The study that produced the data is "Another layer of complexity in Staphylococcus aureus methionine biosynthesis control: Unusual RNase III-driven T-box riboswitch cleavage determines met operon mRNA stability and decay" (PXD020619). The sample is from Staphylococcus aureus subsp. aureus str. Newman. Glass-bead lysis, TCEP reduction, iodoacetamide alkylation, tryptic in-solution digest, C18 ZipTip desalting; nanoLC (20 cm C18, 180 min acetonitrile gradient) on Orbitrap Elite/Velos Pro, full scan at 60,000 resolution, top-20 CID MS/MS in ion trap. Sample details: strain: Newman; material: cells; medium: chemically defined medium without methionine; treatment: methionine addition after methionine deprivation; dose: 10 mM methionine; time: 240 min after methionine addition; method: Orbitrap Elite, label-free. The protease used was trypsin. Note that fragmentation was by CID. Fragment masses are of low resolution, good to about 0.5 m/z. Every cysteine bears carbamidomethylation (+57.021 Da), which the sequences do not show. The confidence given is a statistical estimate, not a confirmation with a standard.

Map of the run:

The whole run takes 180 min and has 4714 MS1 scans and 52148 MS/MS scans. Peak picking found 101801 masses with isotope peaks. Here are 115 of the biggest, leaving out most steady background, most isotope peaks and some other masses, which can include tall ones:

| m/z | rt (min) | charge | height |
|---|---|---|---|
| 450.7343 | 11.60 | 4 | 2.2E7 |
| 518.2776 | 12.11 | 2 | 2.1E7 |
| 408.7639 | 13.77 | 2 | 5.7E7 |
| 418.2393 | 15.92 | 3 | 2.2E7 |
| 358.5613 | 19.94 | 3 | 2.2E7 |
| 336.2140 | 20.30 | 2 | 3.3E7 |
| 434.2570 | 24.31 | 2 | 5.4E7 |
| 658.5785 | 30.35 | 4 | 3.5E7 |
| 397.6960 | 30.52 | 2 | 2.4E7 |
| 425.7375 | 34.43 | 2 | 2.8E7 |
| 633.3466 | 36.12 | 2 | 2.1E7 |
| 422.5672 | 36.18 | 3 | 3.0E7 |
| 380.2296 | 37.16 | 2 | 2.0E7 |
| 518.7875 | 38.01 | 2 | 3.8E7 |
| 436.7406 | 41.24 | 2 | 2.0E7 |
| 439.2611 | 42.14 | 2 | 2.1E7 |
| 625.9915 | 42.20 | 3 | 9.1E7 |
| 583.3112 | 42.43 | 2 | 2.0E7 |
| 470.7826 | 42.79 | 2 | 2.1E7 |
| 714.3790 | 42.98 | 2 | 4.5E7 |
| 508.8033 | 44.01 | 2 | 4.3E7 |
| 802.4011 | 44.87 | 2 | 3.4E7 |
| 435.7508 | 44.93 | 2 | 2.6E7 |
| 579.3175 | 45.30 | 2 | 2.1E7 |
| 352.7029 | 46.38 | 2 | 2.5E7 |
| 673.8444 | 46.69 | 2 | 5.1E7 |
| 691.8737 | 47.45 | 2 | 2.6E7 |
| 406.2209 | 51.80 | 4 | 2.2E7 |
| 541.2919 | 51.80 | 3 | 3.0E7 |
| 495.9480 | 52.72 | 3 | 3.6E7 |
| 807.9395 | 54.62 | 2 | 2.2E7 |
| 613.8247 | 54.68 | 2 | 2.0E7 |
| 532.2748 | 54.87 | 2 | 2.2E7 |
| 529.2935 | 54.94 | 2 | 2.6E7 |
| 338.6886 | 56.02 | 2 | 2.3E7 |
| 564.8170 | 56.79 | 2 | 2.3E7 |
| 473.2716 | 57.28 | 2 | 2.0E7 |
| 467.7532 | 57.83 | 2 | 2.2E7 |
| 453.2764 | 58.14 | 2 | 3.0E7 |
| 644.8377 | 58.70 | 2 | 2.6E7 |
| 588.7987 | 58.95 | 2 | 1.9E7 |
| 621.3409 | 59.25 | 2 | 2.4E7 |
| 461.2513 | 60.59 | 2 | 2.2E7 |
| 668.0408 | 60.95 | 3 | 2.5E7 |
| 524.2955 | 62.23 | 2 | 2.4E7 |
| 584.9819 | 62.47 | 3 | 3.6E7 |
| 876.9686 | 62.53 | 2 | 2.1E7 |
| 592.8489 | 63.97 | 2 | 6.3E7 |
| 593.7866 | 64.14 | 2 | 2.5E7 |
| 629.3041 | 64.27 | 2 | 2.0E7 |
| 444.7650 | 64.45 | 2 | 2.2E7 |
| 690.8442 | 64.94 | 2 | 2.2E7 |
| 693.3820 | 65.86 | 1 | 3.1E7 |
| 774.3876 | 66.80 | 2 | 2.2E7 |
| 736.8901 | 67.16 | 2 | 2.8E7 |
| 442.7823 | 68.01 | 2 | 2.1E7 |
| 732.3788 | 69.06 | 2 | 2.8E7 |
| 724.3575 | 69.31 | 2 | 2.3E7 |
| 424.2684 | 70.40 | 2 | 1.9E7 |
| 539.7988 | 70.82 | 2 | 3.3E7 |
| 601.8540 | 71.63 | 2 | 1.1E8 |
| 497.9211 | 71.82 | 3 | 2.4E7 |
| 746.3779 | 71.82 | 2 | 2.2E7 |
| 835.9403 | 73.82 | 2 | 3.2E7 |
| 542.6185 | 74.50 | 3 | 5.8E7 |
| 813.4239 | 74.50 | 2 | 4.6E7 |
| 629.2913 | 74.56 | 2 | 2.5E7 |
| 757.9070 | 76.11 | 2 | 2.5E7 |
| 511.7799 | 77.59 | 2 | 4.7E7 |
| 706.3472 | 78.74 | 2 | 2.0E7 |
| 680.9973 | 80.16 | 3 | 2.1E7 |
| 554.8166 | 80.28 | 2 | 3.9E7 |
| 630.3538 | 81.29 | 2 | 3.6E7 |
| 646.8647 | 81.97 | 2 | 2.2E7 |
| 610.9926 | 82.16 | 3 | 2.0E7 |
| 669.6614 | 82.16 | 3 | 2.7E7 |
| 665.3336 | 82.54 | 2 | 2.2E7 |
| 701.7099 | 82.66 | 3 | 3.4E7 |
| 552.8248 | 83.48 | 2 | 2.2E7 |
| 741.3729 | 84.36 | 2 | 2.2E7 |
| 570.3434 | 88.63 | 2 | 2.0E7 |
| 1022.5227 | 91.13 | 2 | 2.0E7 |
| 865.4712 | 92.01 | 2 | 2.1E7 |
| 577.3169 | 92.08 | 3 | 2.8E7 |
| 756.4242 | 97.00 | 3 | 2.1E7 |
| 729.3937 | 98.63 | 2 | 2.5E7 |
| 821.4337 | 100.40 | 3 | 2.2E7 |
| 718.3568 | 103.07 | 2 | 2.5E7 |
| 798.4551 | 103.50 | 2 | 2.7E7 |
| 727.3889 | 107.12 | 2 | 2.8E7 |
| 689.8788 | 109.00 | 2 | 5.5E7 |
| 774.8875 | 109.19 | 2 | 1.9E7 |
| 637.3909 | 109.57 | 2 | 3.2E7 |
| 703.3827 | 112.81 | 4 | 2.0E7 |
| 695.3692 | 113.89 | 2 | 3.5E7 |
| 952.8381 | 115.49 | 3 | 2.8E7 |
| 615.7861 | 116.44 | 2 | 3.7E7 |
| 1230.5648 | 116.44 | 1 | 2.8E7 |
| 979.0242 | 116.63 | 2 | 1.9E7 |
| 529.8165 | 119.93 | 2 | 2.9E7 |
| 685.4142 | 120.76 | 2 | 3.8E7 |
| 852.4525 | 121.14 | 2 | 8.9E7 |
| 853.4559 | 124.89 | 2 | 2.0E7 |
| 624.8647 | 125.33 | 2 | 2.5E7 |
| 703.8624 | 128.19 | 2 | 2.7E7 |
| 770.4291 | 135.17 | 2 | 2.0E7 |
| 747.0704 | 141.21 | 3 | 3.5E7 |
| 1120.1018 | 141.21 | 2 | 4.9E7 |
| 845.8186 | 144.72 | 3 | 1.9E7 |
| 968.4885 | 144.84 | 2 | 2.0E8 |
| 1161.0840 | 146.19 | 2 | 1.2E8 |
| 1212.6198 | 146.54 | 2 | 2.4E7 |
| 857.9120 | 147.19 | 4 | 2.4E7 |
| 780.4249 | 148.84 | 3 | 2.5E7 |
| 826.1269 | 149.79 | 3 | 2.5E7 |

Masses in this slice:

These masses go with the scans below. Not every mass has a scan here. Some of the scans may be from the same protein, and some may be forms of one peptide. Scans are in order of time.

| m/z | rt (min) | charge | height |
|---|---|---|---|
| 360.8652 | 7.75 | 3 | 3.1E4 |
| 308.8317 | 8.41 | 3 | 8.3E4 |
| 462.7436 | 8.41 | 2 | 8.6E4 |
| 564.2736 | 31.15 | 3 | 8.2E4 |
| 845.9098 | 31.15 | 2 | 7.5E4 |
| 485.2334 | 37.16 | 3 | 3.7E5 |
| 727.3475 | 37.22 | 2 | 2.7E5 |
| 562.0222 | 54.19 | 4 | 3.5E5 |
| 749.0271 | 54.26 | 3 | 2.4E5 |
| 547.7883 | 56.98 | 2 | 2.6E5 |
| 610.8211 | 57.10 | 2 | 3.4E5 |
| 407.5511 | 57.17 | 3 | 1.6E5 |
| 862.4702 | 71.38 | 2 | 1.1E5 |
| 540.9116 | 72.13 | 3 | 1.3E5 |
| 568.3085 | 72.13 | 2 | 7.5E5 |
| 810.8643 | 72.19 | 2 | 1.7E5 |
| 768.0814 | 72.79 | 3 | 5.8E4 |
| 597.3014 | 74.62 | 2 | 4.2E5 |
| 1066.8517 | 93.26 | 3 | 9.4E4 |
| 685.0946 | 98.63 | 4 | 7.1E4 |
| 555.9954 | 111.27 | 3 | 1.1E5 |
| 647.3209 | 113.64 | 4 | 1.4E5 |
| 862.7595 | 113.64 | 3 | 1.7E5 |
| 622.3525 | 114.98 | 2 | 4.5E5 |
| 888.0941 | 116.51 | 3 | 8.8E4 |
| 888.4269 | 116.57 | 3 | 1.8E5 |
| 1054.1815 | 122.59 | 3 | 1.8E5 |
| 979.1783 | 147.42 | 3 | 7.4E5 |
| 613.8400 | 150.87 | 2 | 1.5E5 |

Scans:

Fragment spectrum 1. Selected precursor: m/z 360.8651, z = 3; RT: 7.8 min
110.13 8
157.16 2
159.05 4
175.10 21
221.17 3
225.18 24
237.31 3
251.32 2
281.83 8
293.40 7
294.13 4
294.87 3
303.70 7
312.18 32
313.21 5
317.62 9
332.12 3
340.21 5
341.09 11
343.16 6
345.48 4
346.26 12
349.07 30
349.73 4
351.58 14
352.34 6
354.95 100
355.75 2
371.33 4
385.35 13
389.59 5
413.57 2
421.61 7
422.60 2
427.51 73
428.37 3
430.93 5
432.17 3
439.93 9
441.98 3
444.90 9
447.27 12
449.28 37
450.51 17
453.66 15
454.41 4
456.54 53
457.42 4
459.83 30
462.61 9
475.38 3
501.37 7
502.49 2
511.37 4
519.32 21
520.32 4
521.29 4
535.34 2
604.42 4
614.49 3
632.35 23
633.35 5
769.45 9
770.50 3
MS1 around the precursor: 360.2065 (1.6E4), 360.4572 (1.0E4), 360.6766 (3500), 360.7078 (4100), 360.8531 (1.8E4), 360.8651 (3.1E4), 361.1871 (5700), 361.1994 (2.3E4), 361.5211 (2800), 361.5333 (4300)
Rank 1: RFGGTLHHR (very strong, 99%)
Protein: succinate dehydrogenase (sdhA, A0A0H3K851)
What each peak is:
- H immonium, 110.13
- y1, 175.10
- y3^2, 225.18
- y4^2, 281.83
- y2, 312.18
- b3-H2O, 343.16
- precursor-H2O^3, 354.95
- b7^2, 385.35
- b8-H2O^2, 444.90
- y3, 449.28
- b8^2 or y8-H2O^2, 453.66
- y8^2, 462.61
- b5, 519.32
- b5 isotope, 520.32
- b6, 632.35
- b6 isotope, 633.35
- b7, 769.45
- b7 isotope, 770.50

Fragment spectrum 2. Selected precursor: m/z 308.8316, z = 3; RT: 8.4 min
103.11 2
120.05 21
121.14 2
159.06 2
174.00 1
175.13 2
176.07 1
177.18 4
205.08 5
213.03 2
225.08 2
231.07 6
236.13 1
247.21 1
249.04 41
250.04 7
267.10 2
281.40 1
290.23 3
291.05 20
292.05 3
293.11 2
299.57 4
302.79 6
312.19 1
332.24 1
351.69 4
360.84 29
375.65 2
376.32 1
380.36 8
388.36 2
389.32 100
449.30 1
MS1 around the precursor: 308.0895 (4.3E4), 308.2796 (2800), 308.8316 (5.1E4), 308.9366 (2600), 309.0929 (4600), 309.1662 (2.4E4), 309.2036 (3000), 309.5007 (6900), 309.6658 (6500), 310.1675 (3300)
Rank 1: FGGTLHHR (very strong, 99%)
Protein: succinate dehydrogenase (sdhA, A0A0H3K851)
What each peak is:
- F immonium, 120.05
- y1, 175.13
- a2, 177.18
- b2, 205.08
- y6^2, 360.84
- y7-H2O^2, 380.36
- y7^2, 389.32

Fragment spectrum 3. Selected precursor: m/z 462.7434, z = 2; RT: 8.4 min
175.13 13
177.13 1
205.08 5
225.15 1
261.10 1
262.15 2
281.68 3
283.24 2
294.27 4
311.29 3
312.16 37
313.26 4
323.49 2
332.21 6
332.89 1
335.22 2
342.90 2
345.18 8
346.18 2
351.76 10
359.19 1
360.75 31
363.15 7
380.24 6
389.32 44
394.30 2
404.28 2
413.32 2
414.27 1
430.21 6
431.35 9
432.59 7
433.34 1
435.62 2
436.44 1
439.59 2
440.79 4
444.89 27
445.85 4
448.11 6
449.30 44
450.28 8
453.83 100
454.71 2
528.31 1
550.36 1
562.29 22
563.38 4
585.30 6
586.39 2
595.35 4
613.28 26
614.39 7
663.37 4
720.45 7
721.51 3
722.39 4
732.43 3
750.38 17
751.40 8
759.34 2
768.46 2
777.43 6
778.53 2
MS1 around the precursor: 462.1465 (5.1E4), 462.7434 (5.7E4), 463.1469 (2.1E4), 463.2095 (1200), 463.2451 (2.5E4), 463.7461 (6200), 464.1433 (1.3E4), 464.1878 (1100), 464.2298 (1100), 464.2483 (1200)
Same neutral mass as scan 2, in a different charge state and at about the same time. Recurring here: that scan's b2, y1, y6^2 and y7^2.
Rank 1: FGGTLHHR (very strong, 99%)
Protein: succinate dehydrogenase (sdhA, A0A0H3K851)
What each peak is:
- y1, 175.13
- b2, 205.08
- y4^2, 281.68
- y2-H2O, 294.27
- y2, 312.16
- y5^2, 332.21
- a4, 335.22
- b4-H2O, 345.18
- y6-H2O^2, 351.76
- y6^2, 360.75
- b4, 363.15
- y7^2, 389.32
- y3-H2O, 431.35
- y3, 449.30
- y3 isotope, 450.28
- precursor-H2O^2, 453.83
- y4, 562.29
- y4 isotope, 563.38
- a6, 585.30
- b6-H2O, 595.35
- b6, 613.28
- b6 isotope, 614.39
- y5, 663.37
- y6, 720.45
- y6 isotope, 721.51
- a7, 722.39
- b7-H2O, 732.43
- b7, 750.38
- b7 isotope, 751.40
- y7-H2O, 759.34
- y7, 777.43
- y7 isotope, 778.53

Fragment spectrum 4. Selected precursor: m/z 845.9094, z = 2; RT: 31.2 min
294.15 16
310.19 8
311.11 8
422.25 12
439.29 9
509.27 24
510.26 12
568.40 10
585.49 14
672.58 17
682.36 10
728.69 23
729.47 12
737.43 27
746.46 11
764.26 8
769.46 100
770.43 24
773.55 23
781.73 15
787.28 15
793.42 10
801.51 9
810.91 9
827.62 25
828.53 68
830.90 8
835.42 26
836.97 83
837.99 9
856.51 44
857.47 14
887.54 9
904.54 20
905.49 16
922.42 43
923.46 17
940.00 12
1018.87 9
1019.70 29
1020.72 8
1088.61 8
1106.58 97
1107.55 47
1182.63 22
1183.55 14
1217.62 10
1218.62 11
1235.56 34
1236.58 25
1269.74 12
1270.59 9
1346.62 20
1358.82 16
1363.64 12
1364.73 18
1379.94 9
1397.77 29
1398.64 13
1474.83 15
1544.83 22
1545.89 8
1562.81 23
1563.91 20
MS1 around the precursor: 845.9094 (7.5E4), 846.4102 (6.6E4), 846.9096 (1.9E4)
Rank 1: KAQQESYSPYSQFK (very strong, 99%)
Protein: Cytidine deaminase (NWMN_1471, A0A0H3K8E4)
What each peak is:
- y2, 294.15
- b3-H2O, 310.19
- y3, 422.25
- b4-NH3, 439.29
- y4, 509.27
- b5-NH3, 568.40
- b5, 585.49
- y5 or b6, 672.58
- y11^2, 682.36
- y12^2, 746.46
- y6, 769.46
- y6 isotope, 770.43
- b7, 835.42
- precursor-H2O^2, 836.97
- y7, 856.51
- y7 isotope, 857.47
- b8-H2O, 904.54
- b8, 922.42
- b8 isotope, 923.46
- y8 or b9, 1019.70
- y9-H2O, 1088.61
- y9, 1106.58
- y9 isotope, 1107.55
- b10, 1182.63
- b10 isotope, 1183.55
- y10-H2O, 1217.62
- y10-NH3, 1218.62
- y10, 1235.56
- y10 isotope, 1236.58
- b11, 1269.74
- b11 isotope, 1270.59
- y11-NH3, 1346.62
- y11, 1363.64
- b12, 1397.77
- b12 isotope, 1398.64
- b13, 1544.83
- b13 isotope, 1545.89
- y13, 1562.81
- y13 isotope, 1563.91

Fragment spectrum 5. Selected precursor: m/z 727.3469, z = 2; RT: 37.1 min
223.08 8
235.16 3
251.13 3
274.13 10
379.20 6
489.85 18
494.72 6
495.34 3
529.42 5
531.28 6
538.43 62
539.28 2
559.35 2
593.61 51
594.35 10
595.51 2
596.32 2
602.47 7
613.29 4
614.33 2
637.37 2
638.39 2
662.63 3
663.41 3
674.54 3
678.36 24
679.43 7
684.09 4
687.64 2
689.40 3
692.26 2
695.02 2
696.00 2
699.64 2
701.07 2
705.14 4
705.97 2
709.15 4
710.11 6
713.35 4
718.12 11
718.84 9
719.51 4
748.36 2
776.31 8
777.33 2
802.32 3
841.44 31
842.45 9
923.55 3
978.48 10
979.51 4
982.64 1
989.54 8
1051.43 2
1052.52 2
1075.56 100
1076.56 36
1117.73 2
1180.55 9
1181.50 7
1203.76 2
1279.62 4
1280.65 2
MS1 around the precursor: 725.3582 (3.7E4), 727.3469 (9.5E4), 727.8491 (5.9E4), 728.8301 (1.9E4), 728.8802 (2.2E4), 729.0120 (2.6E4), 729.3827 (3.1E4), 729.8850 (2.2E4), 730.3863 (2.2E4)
Rank 1: SYQPHYFQEVR (very strong, 99%)
Protein: Cytidine deaminase (NWMN_1471, A0A0H3K8E4)
What each peak is:
- a2, 223.08
- b2, 251.13
- y2, 274.13
- b3, 379.20
- y7^2, 489.85
- y4, 531.28
- y8^2, 538.43
- y9^2, 602.47
- b5, 613.29
- b5 isotope, 614.33
- y5, 678.36
- y5 isotope, 679.43
- precursor-H2O^2, 718.12
- b6, 776.31
- b6 isotope, 777.33
- y6, 841.44
- y6 isotope, 842.45
- b7, 923.55
- y7, 978.48
- y7 isotope, 979.51
- b8, 1051.43
- y8, 1075.56
- y8 isotope, 1076.56
- b9, 1180.55
- b9 isotope, 1181.50
- b10, 1279.62
- b10 isotope, 1280.65

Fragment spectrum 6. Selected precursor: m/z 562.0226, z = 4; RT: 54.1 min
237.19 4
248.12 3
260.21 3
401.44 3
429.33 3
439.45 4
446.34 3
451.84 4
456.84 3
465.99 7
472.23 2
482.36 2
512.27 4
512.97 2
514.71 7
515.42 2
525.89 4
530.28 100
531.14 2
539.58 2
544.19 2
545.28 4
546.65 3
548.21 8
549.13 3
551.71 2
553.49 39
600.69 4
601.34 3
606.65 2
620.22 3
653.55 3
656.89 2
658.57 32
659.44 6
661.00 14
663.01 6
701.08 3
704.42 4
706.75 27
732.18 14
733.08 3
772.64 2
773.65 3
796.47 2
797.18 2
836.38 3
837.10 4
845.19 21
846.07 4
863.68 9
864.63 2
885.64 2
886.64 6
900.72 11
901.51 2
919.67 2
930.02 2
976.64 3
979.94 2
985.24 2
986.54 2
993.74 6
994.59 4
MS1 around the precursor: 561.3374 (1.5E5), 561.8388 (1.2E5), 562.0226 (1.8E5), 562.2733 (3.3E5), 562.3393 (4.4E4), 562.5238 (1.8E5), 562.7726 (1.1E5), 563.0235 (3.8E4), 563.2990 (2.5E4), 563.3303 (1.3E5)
Rank 1: GAHYKPEFPERNDEEWLK (very strong, 99%)
Protein: succinate dehydrogenase (sdhA, A0A0H3K851)
What each peak is:
- b3-H2O, 248.12
- y2, 260.21
- y3, 446.34
- y10^2, 658.57
- y15^3, 661.00
- y5, 704.42
- y16^3, 706.75
- y11^2, 732.18
- y12^2, 796.47
- y13^2, 845.19
- b15^2 or y14-NH3^2, 900.72

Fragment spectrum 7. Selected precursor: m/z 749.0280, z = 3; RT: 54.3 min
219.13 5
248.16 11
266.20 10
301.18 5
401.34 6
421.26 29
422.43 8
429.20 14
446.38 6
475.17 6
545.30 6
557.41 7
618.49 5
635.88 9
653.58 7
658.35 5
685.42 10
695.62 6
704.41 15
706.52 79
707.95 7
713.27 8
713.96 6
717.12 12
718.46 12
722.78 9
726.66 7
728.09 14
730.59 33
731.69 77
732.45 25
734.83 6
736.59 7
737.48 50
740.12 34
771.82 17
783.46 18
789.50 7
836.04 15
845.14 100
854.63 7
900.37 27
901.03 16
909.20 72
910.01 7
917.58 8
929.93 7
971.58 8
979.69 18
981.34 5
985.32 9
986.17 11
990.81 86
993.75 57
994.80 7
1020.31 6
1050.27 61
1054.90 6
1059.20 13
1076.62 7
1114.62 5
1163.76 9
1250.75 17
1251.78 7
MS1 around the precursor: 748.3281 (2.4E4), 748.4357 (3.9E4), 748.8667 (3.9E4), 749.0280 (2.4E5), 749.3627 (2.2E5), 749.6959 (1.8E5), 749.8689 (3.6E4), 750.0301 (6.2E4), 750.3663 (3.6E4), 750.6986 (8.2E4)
The same neutral mass as scan 6, at another charge and at about the same time. Shared peaks include that scan's y3, y5, y10^2, y11^2, y13^2 and y16^3.
Rank 1: GAHYKPEFPERNDEEWLK (very strong, 99%)
Protein: succinate dehydrogenase (sdhA, A0A0H3K851)
What each peak is:
- b3-H2O, 248.16
- b3, 266.20
- b4, 429.20
- y3, 446.38
- y8^2, 545.30
- y10^2, 658.35
- y5, 704.41
- y16^3, 706.52
- b12^2, 713.96
- y11-H2O^2, 722.78
- y11^2, 731.69
- b13^2, 771.82
- b7, 783.46
- b14^2 or y13-H2O^2, 836.04
- y13^2, 845.14
- y14^2, 909.20
- y15^2, 990.81
- b16^2, 993.75
- b17^2, 1050.27
- y16^2, 1059.20

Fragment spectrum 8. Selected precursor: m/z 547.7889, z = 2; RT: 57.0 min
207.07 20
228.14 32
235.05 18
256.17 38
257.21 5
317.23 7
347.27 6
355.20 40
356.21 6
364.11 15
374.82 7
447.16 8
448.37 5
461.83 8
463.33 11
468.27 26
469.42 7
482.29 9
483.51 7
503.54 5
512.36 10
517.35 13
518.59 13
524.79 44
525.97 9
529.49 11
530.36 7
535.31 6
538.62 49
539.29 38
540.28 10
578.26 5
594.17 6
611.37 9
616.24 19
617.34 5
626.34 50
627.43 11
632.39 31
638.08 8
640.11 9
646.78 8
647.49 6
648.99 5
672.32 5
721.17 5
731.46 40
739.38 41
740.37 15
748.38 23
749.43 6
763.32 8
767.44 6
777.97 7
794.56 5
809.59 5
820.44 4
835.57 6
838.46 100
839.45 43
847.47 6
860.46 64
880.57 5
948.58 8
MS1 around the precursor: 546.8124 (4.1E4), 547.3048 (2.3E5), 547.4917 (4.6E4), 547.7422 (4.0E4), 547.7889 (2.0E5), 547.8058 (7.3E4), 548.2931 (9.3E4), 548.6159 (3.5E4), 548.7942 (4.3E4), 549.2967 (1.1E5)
Rank 1: AYEVDGLVTK (strong, 90%); else SFEVDGLVTK (very weak, 5%)
The evidence is split between these peptides.
Protein: succinate dehydrogenase (sdhA, A0A0H3K851)
What each peak is (best match):
- a2, 207.07
- b2, 235.05
- y3, 347.27
- b3, 364.11
- b4, 463.33
- y9^2, 512.36
- y5, 517.35
- precursor-H2O^2, 538.62
- b5, 578.26
- y6, 632.39
- y7, 731.46
- b7, 748.38
- b7 isotope, 749.43
- b8, 847.47
- y8, 860.46
- b9, 948.58

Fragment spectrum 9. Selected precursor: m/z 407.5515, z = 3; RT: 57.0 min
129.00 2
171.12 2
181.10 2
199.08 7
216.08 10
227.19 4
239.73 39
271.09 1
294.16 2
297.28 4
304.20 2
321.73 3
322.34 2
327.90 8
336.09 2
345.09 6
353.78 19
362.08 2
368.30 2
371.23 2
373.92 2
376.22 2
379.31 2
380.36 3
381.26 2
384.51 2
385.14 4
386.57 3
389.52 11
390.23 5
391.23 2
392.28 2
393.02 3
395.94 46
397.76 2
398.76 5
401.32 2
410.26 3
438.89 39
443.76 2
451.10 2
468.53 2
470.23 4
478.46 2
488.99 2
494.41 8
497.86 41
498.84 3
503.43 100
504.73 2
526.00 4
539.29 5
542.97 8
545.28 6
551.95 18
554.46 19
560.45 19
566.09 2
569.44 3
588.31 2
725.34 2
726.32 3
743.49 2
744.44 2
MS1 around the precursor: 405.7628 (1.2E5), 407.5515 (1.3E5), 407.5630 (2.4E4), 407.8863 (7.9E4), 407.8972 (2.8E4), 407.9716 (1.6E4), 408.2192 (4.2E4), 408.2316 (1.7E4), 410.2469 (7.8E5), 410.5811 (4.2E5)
Rank 1: TNEGLLDFRR (very strong, 99%)
Protein: succinate dehydrogenase (sdhA, A0A0H3K851)
What each peak is:
- b2-NH3, 199.08
- b2, 216.08
- y3^2, 239.73
- b3, 345.09
- y5^2, 353.78
- b4-NH3, 385.14
- y6^2, 410.26
- y7^2, 438.89
- y8^2, 503.43
- y9^2, 560.45

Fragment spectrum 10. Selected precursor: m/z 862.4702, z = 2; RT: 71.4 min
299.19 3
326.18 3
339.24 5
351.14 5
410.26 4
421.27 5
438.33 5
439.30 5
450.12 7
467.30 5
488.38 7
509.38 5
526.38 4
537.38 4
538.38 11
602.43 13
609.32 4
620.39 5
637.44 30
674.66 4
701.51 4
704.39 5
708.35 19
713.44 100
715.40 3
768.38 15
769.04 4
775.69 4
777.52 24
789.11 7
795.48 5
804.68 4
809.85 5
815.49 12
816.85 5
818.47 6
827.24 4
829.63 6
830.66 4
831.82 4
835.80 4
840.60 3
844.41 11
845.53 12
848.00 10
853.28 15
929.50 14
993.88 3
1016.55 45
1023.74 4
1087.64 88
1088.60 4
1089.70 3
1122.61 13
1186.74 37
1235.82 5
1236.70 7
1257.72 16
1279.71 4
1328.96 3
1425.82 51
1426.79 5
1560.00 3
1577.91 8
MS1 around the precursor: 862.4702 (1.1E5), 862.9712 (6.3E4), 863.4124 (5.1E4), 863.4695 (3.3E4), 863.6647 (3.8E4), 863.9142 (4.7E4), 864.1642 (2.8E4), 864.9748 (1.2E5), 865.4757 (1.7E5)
Rank 1: VAQPAAVASNNVNDLIK (very strong, 99%)
Protein: Serine-aspartate repeat-containing protein E (sdrE, O86489)
What each peak is:
- b3, 299.19
- a5, 439.30
- b5, 467.30
- y4, 488.38
- b6, 538.38
- y5, 602.43
- b7-NH3, 620.39
- b7, 637.44
- y6, 701.51
- b8, 708.35
- y14^2, 713.44
- y15-H2O^2, 768.38
- b9-H2O or y15^2, 777.52
- b9, 795.48
- y7, 815.49
- precursor-H2O^2, 853.28
- y8, 929.50
- y9, 1016.55
- y10, 1087.64
- y10 isotope, 1088.60
- b12, 1122.61
- y11, 1186.74
- b13, 1236.70
- y12, 1257.72
- y14, 1425.82
- y14 isotope, 1426.79
- b16-H2O, 1560.00
- b16, 1577.91

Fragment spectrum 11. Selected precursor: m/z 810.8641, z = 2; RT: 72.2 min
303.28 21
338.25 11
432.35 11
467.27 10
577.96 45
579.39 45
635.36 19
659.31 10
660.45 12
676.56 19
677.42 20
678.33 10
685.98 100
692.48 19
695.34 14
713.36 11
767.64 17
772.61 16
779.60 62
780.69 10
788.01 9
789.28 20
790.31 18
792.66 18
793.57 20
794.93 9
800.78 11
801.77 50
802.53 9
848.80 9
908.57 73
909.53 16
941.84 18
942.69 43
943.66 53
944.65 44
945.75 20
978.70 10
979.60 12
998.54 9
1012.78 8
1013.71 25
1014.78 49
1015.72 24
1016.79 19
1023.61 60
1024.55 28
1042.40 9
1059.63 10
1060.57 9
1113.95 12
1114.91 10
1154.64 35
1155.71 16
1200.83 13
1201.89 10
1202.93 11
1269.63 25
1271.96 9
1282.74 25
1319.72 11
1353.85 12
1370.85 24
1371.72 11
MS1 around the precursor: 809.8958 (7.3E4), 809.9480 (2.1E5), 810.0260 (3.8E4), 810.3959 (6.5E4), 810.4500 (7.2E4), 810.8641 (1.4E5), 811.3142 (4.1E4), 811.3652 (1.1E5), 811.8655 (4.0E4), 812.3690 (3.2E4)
Rank 1: SYTDMDESIFEKR (very strong, 99%)
Protein: succinate dehydrogenase (sdhA, A0A0H3K851)
What each peak is:
- y2, 303.28
- y3, 432.35
- b4, 467.27
- y9^2, 577.96
- y4, 579.39
- y10^2, 635.36
- y11^2, 685.98
- y5, 692.48
- b6-H2O, 695.34
- b6, 713.36
- y12^2, 767.64
- y6, 779.60
- y6 isotope, 780.69
- precursor-H2O^2, 801.77
- y7, 908.57
- y7 isotope, 909.53
- y8, 1023.61
- y8 isotope, 1024.55
- b9, 1042.40
- y9, 1154.64
- y9 isotope, 1155.71
- y10, 1269.63
- y11, 1370.85
- y11 isotope, 1371.72

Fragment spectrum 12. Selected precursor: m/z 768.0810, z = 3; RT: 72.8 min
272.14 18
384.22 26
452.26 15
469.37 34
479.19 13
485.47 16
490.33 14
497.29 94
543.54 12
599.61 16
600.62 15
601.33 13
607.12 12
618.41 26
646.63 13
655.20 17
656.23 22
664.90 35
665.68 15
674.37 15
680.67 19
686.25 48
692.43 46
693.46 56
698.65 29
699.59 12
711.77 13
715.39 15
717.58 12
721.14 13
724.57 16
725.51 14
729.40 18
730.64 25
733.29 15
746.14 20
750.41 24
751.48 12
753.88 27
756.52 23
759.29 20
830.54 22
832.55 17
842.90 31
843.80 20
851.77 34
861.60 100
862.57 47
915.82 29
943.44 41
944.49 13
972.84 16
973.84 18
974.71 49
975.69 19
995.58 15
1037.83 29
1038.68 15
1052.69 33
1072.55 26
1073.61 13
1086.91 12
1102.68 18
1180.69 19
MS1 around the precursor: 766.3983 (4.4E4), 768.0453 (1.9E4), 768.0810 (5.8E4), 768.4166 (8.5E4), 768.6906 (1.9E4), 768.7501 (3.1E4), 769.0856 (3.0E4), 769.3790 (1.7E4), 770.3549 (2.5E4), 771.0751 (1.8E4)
Rank 1: LDEDKQTIEQQIYVNPLKK (very strong, 99%)
Protein: Serine-aspartate repeat-containing protein E (sdrE, O86489)
What each peak is:
- y4, 485.47
- y5, 599.61
- b5, 601.33
- b11^2, 664.90
- y11^2, 680.67
- y17^3, 692.43
- y6, 698.65
- y6 isotope, 699.59
- b6, 729.40
- y18^3, 730.64
- b7, 830.54
- y14^2, 851.77
- y7, 861.60
- y7 isotope, 862.57
- y15^2, 915.82
- b8, 943.44
- b8 isotope, 944.49
- y8, 974.71
- y8 isotope, 975.69
- y17^2, 1037.83
- b9, 1072.55
- b9 isotope, 1073.61
- y9, 1102.68

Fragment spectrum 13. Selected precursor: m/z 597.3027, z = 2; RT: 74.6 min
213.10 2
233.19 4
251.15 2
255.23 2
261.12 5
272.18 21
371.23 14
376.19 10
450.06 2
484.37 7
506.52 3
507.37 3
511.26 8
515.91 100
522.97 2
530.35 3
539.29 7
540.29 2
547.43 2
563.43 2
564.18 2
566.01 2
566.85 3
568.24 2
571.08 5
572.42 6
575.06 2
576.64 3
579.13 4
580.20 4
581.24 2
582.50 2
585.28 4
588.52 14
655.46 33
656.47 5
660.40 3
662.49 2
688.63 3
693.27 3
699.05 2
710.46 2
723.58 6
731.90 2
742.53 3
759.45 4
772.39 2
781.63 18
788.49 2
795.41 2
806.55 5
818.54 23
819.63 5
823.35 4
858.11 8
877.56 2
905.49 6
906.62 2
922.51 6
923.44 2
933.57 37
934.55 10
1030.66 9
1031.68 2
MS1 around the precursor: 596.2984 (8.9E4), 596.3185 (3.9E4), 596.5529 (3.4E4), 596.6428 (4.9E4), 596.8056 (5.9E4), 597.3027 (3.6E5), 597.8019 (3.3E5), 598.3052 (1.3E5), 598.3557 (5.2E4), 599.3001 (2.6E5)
Rank 1: YPDYGNLVPR (very strong, 99%)
Protein: succinate dehydrogenase (sdhA, A0A0H3K851)
What each peak is:
- a2, 233.19
- b2, 261.12
- y2, 272.18
- y3, 371.23
- b3, 376.19
- y4, 484.37
- a4, 511.26
- y9^2, 515.91
- b4, 539.29
- b4 isotope, 540.29
- precursor-H2O^2, 588.52
- y6, 655.46
- y6 isotope, 656.47
- b6-NH3, 693.27
- y7, 818.54
- y7 isotope, 819.63
- b7, 823.35
- b8-NH3, 905.49
- b8-NH3 isotope, 906.62
- b8, 922.51
- b8 isotope, 923.44
- y8, 933.57
- y8 isotope, 934.55
- y9, 1030.66
- y9 isotope, 1031.68

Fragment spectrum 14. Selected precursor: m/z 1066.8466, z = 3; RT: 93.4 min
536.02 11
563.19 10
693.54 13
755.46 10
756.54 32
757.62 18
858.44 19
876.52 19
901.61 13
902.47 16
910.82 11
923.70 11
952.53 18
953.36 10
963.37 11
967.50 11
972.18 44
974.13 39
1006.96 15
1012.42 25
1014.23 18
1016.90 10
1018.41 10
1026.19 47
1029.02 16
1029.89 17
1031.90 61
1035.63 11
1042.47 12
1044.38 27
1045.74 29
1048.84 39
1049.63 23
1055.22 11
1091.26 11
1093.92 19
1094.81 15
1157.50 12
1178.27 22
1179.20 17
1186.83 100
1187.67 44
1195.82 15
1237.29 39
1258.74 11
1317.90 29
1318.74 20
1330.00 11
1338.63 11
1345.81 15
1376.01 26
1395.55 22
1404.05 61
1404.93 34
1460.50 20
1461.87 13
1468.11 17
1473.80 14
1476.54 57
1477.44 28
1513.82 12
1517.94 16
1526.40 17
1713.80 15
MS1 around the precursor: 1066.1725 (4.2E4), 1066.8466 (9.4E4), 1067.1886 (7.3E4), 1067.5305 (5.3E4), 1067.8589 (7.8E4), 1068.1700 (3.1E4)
Rank 1: YNLGDYVWEDTN[+0.9840]KDGIQDANEPGIKDVK with an M+1 precursor (weak, 55%); else YNLGDYVWEDTNKDGIQ[+0.9840]DANEPGIKDVK with an M+1 precursor (very weak, 20%); else YNLGDYVWEDTNKDGIQDANEPGIKDVK with an M+2 precursor (very weak, 5%); else YNLGDYVWEDTNKDGIQDAN[+0.9840]EPGIKDVK with an M+1 precursor (very weak, 5%); else something else (very weak, 15%)
The 1 Da shift has two readings: isotope or deamidation.
Protein: Serine-aspartate repeat-containing protein E (sdrE, O86489) (or a close relative)
What each peak is (best match):
- y10^2, 536.02
- b5, 563.19
- y7, 756.54
- y7 isotope, 757.62
- y18^2, 972.18
- y26^3, 974.13
- b17^2, 1006.96
- y19^2, 1029.89
- y20^2, 1093.92
- b20^2, 1157.50
- y21^2, 1186.83
- b11-H2O, 1338.63
- y24^2, 1376.01
- y25^2, 1404.05
- b26^2, 1476.54
- y27^2, 1517.94
- b27^2, 1526.40

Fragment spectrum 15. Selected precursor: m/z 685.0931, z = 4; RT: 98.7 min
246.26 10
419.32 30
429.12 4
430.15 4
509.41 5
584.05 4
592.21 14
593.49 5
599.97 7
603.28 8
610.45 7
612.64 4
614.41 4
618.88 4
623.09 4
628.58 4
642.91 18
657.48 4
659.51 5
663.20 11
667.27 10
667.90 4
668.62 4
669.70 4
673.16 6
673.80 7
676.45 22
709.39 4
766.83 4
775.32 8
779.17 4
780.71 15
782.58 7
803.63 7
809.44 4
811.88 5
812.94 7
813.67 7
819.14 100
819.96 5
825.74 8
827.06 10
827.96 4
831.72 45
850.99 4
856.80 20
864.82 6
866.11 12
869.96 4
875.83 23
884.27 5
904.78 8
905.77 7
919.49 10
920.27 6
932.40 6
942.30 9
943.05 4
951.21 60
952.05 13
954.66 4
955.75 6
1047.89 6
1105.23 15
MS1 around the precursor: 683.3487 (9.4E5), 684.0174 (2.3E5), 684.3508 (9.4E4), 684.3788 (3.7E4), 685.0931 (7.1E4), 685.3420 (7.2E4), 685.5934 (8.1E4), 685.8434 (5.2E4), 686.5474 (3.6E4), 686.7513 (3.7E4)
Rank 1: LGIN[+0.9840]GENMVYLDLSHKDPHELDVK (moderate, 70%); else LGINGEN[+0.9840]MVYLDLSHKDPHELDVK (very weak, 25%)
The fragments leave the site open.
Protein: succinate dehydrogenase (sdhA, A0A0H3K851)
What each peak is (best match):
- y2, 246.26
- y7^2, 419.32
- y5, 603.28
- y12^2, 709.39
- y13^2, 766.83
- y20^3, 780.71
- y21^3, 819.14
- b22^3, 831.72
- y22^3, 856.80
- y23^3, 875.83
- y15^2, 904.78
- b17-H2O^2 or b17-NH3^2, 942.30
- b17^2, 951.21
- y16^2, 954.66

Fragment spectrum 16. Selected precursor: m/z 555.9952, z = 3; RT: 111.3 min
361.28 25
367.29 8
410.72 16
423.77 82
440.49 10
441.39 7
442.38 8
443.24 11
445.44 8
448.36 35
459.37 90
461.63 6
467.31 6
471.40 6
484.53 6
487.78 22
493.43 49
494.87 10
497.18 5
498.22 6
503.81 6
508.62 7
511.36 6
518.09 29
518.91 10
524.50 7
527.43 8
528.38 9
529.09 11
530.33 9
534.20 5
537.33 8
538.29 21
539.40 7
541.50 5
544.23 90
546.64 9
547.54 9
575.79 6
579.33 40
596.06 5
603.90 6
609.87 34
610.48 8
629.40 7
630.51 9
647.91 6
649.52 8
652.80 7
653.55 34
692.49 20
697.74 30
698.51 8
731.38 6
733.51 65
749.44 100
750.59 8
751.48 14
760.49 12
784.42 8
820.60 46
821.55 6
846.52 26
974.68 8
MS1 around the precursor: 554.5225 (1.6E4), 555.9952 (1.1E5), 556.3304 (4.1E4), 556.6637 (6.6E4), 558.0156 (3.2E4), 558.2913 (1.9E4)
Rank 1: HLIVVGGGLAGLMSTIK (very strong, 99%)
Protein: succinate dehydrogenase (sdhA, A0A0H3K851)
What each peak is:
- y3, 361.28
- b8^2, 367.29
- y8^2, 410.72
- b9^2, 423.77
- y4, 448.36
- b10^2, 459.37
- y9^2, 467.31
- b11^2, 487.78
- y11^2, 524.50
- b12^2, 544.23
- y5, 579.33
- b13^2, 609.87
- b14^2, 653.55
- y6, 692.49
- b8, 733.51
- y7, 749.44
- y7 isotope, 750.59
- b16-H2O^2, 751.48
- b16^2, 760.49
- y8, 820.60
- y8 isotope, 821.55
- b9, 846.52
- b11, 974.68

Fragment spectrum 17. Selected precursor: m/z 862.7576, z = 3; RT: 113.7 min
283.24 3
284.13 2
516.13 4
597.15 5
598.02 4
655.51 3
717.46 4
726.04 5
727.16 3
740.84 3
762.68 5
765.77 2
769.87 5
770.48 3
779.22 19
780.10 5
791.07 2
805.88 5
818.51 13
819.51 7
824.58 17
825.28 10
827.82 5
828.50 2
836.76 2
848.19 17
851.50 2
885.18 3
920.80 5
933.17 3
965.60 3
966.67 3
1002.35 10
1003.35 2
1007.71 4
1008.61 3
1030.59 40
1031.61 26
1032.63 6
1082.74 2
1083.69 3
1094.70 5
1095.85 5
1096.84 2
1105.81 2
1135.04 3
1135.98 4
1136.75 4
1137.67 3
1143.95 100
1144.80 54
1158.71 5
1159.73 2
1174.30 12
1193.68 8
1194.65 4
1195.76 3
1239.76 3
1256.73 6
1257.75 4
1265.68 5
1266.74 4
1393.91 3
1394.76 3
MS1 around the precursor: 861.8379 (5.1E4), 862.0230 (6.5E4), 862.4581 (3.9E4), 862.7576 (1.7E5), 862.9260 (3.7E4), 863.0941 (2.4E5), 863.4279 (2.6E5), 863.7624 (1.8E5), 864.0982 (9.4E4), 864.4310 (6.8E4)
Relative to scan 13, the neutral mass is about 1392.66 Da heavier. The peaks in common include scan 13's y6, y7 and y9.
Rank 1: DGKPWYFLEEKYPDYGNLVPR (very strong, 99%)
Protein: succinate dehydrogenase (sdhA, A0A0H3K851)
What each peak is:
- b3-H2O, 283.24
- y6, 655.51
- y12^2, 726.04
- b12^2, 779.22
- y7, 818.51
- y7 isotope, 819.51
- y20^3, 824.58
- b14^2, 885.18
- y15^2, 920.80
- y16^2, 1002.35
- b8, 1007.71
- b8 isotope, 1008.61
- y9, 1030.59
- y9 isotope, 1031.61
- b9, 1136.75
- b9 isotope, 1137.67
- y18^2, 1143.95
- y10, 1193.68
- y10 isotope, 1194.65
- b10, 1265.68
- b10 isotope, 1266.74
- b11, 1393.91
- b11 isotope, 1394.76

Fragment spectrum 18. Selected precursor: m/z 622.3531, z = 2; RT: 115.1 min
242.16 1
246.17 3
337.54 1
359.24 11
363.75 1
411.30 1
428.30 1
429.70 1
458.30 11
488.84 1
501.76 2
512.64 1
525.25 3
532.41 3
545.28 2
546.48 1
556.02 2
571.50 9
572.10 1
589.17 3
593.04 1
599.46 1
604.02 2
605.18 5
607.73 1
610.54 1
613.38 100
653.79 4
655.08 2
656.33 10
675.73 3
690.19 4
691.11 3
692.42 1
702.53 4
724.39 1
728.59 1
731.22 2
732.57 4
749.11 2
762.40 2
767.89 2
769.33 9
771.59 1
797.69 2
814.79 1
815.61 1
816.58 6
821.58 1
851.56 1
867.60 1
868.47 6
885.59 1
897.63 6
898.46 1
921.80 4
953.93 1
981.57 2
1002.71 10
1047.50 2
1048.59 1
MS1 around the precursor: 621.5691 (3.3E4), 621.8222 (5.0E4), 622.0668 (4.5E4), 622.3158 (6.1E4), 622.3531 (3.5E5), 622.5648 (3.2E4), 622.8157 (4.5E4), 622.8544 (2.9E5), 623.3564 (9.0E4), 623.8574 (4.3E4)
Rank 1: QLWNMLVLAR (very strong, 99%)
Protein: succinate dehydrogenase (sdhA, A0A0H3K851)
What each peak is:
- y2, 246.17
- y3, 359.24
- y4, 458.30
- y8^2, 501.76
- b4-NH3, 525.25
- y5, 571.50
- precursor-H2O^2, 613.38
- b5-NH3, 656.33
- y6, 702.53
- b6-NH3, 769.33
- y7, 816.58
- b7-NH3, 868.47
- b8-NH3, 981.57
- y8, 1002.71

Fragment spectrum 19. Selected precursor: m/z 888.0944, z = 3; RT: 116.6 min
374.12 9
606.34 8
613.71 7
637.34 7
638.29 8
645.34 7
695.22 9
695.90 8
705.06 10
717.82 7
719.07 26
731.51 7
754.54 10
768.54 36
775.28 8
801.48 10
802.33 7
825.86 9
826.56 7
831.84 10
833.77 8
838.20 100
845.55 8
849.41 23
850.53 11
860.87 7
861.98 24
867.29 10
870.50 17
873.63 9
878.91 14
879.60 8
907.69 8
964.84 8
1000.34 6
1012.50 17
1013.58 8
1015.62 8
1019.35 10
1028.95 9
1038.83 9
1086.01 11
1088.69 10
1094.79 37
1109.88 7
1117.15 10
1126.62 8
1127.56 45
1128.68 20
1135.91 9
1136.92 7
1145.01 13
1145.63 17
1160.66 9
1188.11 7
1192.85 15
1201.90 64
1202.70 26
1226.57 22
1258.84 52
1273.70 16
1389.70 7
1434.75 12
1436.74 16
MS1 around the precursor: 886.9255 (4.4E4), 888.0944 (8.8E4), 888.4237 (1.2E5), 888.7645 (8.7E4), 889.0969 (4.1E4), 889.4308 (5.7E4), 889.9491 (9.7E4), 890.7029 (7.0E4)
Rank 1: IFPAVHYSMGGLYVDYDQMTNIK (very strong, 99%)
Protein: succinate dehydrogenase (sdhA, A0A0H3K851)
What each peak is:
- y3, 374.12
- y5, 606.34
- y10^2, 613.71
- y11^2, 695.22
- b13^2, 719.07
- b14^2, 768.54
- y21^3, 801.48
- b15^2, 825.86
- y7, 849.41
- y7 isotope, 850.53
- b16^2, 907.69
- b17^2, 964.84
- y8, 1012.50
- y8 isotope, 1013.58
- b18^2, 1028.95
- b19^2, 1094.79
- y9, 1127.56
- y9 isotope, 1128.68
- b20^2, 1145.01
- b11, 1160.66
- y21^2 or b21^2, 1201.90
- y10, 1226.57
- b22^2, 1258.84
- b12, 1273.70
- y11, 1389.70
- b13, 1436.74

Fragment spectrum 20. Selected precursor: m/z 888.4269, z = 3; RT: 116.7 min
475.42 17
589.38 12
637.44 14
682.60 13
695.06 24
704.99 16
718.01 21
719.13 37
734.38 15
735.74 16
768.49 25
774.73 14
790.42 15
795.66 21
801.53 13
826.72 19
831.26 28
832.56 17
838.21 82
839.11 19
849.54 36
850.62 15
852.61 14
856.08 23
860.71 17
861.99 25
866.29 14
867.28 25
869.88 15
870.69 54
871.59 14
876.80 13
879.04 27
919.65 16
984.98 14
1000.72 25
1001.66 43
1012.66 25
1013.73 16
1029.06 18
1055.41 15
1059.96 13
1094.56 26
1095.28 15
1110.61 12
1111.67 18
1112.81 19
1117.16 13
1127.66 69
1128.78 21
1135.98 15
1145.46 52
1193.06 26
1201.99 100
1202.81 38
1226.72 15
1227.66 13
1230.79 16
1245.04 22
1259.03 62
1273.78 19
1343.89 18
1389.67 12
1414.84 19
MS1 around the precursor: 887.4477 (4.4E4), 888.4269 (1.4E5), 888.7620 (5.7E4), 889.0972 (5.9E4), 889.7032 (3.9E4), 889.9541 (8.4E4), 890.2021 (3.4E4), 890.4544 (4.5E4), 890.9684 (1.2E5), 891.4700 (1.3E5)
Rank 1: IFPAVHYSMGGLYVDYDQMTNIK with an M+1 precursor (very strong, 99%)
Protein: succinate dehydrogenase (sdhA, A0A0H3K851)
What each peak is:
- y4, 475.42
- y5-NH3, 589.38
- b12^2 or a6, 637.44
- b13^2, 719.13
- y6, 734.38
- b14^2, 768.49
- y7, 849.54
- y7 isotope, 850.62
- y8, 1012.66
- y8 isotope, 1013.73
- b18^2, 1029.06
- b19^2, 1094.56
- y9-NH3, 1110.61
- y9, 1127.66
- y9 isotope, 1128.78
- b20^2, 1145.46
- y21^2 or b21^2, 1201.99
- y10, 1226.72
- y10 isotope, 1227.66
- b22^2, 1259.03
- b12, 1273.78
- y11, 1389.67

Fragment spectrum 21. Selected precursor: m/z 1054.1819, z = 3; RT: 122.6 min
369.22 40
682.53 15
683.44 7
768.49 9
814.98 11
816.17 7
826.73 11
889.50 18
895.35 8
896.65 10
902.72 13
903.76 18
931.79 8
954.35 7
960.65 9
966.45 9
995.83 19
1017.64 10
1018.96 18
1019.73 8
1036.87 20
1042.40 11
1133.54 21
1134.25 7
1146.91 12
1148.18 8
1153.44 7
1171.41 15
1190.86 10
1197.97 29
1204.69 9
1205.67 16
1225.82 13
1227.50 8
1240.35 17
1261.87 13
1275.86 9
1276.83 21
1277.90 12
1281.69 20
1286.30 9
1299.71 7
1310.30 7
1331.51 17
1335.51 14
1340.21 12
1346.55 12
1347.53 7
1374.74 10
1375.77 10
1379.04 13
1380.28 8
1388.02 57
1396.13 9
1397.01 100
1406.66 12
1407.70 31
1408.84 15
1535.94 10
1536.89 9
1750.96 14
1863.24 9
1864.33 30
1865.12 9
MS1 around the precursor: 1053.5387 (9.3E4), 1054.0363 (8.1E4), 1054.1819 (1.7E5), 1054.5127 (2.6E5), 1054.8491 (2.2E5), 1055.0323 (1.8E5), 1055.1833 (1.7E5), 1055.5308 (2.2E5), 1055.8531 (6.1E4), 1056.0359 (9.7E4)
Rank 1: TTMASFQGAFEKPQFTYDDVDVSLIPPR (very strong, 99%)
Protein: succinate dehydrogenase (sdhA, A0A0H3K851)
What each peak is:
- y3, 369.22
- y6, 682.53
- y6 isotope, 683.44
- b9, 895.35
- y8, 896.65
- y16^2, 931.79
- y9 or y17^2, 995.83
- b10, 1042.40
- b11-H2O, 1153.44
- b21^2, 1190.86
- y21^2, 1197.97
- y11, 1225.82
- b22^2, 1240.35
- y22^2, 1261.87
- b12-H2O, 1281.69
- b12, 1299.71
- b24-H2O^2, 1331.51
- y23^2, 1335.51
- b24^2, 1340.21
- y24^2, 1379.04
- b25-H2O^2, 1388.02
- b25^2, 1397.01

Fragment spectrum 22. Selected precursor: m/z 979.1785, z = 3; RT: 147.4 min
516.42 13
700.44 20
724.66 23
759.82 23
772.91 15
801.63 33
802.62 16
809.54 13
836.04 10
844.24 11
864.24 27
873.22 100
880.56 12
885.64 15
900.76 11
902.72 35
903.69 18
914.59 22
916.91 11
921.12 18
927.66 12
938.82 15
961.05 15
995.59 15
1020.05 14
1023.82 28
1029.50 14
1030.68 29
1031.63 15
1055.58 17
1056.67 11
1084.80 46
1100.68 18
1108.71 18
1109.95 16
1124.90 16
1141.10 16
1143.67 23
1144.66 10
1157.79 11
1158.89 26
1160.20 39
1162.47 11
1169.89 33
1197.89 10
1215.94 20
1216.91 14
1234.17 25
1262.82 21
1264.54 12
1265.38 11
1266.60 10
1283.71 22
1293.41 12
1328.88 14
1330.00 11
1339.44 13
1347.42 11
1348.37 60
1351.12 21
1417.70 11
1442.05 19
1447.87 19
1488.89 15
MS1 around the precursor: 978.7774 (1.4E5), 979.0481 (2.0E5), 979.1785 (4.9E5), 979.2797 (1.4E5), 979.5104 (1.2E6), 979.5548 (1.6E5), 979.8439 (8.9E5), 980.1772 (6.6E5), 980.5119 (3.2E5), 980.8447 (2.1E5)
Rank 1: LGANSLLSAIYGGTVAGPNAIDYISNIDR (strong, 90%)
Protein: succinate dehydrogenase (sdhA, A0A0H3K851)
What each peak is:
- y6-NH3 or b15-H2O^2, 700.44
- y13^2, 724.66
- y15^2 or b9-H2O, 809.54
- y7, 880.56
- b20^2, 914.59
- y8, 995.59
- y9, 1108.71
- b12-NH3, 1143.67
- b12-NH3 isotope, 1144.66
- b15, 1417.70
- y13, 1447.87
- b16, 1488.89

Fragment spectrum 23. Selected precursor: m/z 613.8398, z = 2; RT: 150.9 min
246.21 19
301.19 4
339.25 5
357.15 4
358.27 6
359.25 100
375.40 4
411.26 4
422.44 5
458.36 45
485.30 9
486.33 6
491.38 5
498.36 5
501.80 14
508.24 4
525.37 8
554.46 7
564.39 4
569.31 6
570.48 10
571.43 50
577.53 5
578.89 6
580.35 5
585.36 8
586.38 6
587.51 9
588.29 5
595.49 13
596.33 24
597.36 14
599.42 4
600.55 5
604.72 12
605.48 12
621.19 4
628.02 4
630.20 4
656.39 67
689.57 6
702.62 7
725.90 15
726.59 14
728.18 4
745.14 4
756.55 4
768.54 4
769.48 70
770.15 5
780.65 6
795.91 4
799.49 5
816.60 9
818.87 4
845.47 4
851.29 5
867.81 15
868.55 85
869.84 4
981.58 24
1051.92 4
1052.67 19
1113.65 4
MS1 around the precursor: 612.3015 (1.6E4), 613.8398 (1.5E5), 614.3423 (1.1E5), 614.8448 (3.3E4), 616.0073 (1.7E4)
Against scan 18, this peptide measures about 17.03 Da lighter. Recurring here: that scan's y2, y3, y4, y5, y6, y7 and y8^2.
Rank 1: [-17.0265]-QLWNMLVLAR (very strong, 99%)
Protein: succinate dehydrogenase (sdhA, A0A0H3K851)
What each peak is:
- y2, 246.21
- y3, 359.25
- b3, 411.26
- y4, 458.36
- y8^2, 501.80
- b4-NH3, 508.24
- b4, 525.37
- y5-NH3, 554.46
- y5, 571.43
- precursor-H2O^2, 604.72
- b5, 656.39
- y6, 702.62
- b6, 769.48
- y7-NH3, 799.49
- y7, 816.60
- b7, 868.55
- b8, 981.58
- b9, 1052.67

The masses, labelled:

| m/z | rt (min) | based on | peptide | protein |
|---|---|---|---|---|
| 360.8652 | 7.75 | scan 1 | RFGGTLHHR | sdhA |
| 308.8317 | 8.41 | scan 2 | FGGTLHHR | sdhA |
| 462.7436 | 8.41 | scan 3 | FGGTLHHR | sdhA |
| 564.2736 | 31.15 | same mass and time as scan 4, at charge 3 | KAQQESYSPYSQFK | Cytidine deaminase (A0A0H3K8E4) |
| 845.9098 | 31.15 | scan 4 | KAQQESYSPYSQFK | Cytidine deaminase (A0A0H3K8E4) |
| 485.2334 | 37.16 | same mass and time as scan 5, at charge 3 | SYQPHYFQEVR | Cytidine deaminase (A0A0H3K8E4) |
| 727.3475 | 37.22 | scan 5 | SYQPHYFQEVR | Cytidine deaminase (A0A0H3K8E4) |
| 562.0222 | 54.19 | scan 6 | GAHYKPEFPERNDEEWLK | sdhA |
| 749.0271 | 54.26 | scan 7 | GAHYKPEFPERNDEEWLK | sdhA |
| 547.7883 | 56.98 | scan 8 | AYEVDGLVTK | sdhA |
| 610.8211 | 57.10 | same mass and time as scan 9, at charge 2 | TNEGLLDFRR | sdhA |
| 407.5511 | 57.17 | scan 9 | TNEGLLDFRR | sdhA |
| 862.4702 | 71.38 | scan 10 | VAQPAAVASNNVNDLIK | sdrE |
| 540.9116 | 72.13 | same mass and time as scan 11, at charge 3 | SYTDMDESIFEKR | sdhA |
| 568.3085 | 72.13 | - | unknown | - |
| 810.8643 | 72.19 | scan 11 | SYTDMDESIFEKR | sdhA |
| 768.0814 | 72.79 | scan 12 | LDEDKQTIEQQIYVNPLKK | sdrE |
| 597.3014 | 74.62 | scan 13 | YPDYGNLVPR | sdhA |
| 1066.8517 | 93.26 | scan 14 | YNLGDYVWEDTN[+0.9840]KDGIQDANEPGIKDVK with an M+1 precursor (uncertain) | sdrE (or a close relative) |
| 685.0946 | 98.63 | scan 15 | LGIN[+0.9840]GENMVYLDLSHKDPHELDVK (site uncertain) | sdhA |
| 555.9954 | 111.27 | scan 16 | HLIVVGGGLAGLMSTIK | sdhA |
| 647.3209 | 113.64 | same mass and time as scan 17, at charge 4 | DGKPWYFLEEKYPDYGNLVPR | sdhA |
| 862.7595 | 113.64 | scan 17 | DGKPWYFLEEKYPDYGNLVPR | sdhA |
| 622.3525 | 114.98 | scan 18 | QLWNMLVLAR | sdhA |
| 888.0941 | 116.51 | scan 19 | IFPAVHYSMGGLYVDYDQMTNIK | sdhA |
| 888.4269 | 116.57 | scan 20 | IFPAVHYSMGGLYVDYDQMTNIK with an M+1 precursor | sdhA |
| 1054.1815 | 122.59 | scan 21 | TTMASFQGAFEKPQFTYDDVDVSLIPPR | sdhA |
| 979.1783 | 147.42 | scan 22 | LGANSLLSAIYGGTVAGPNAIDYISNIDR | sdhA |
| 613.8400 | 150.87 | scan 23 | [-17.0265]-QLWNMLVLAR | sdhA |

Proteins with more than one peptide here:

- Scans 1, 2, 3, 6, 7, 8, 9, 11, 13, 15, 16, 17, 18, 19, 20, 21, 22 and 23: 14 peptides of succinate dehydrogenase (sdhA, A0A0H3K851). These scans cover residues 5-21, 106-123, 145-154, 265-285, 301-324, 347-369, 387-428, 507-516 and 530-575 of its 588 residues.
- Scans 4 and 5: 2 peptides of Cytidine deaminase (NWMN_1471, A0A0H3K8E4). These scans cover residues 2-26 of its 134 residues.
- Scans 10, 12 and 14: 3 peptides of Serine-aspartate repeat-containing protein E (sdrE, O86489). These scans cover residues 269-285, 441-459 and 721-748 of its 1166 residues. 1 of the peptides could also come from a close relative.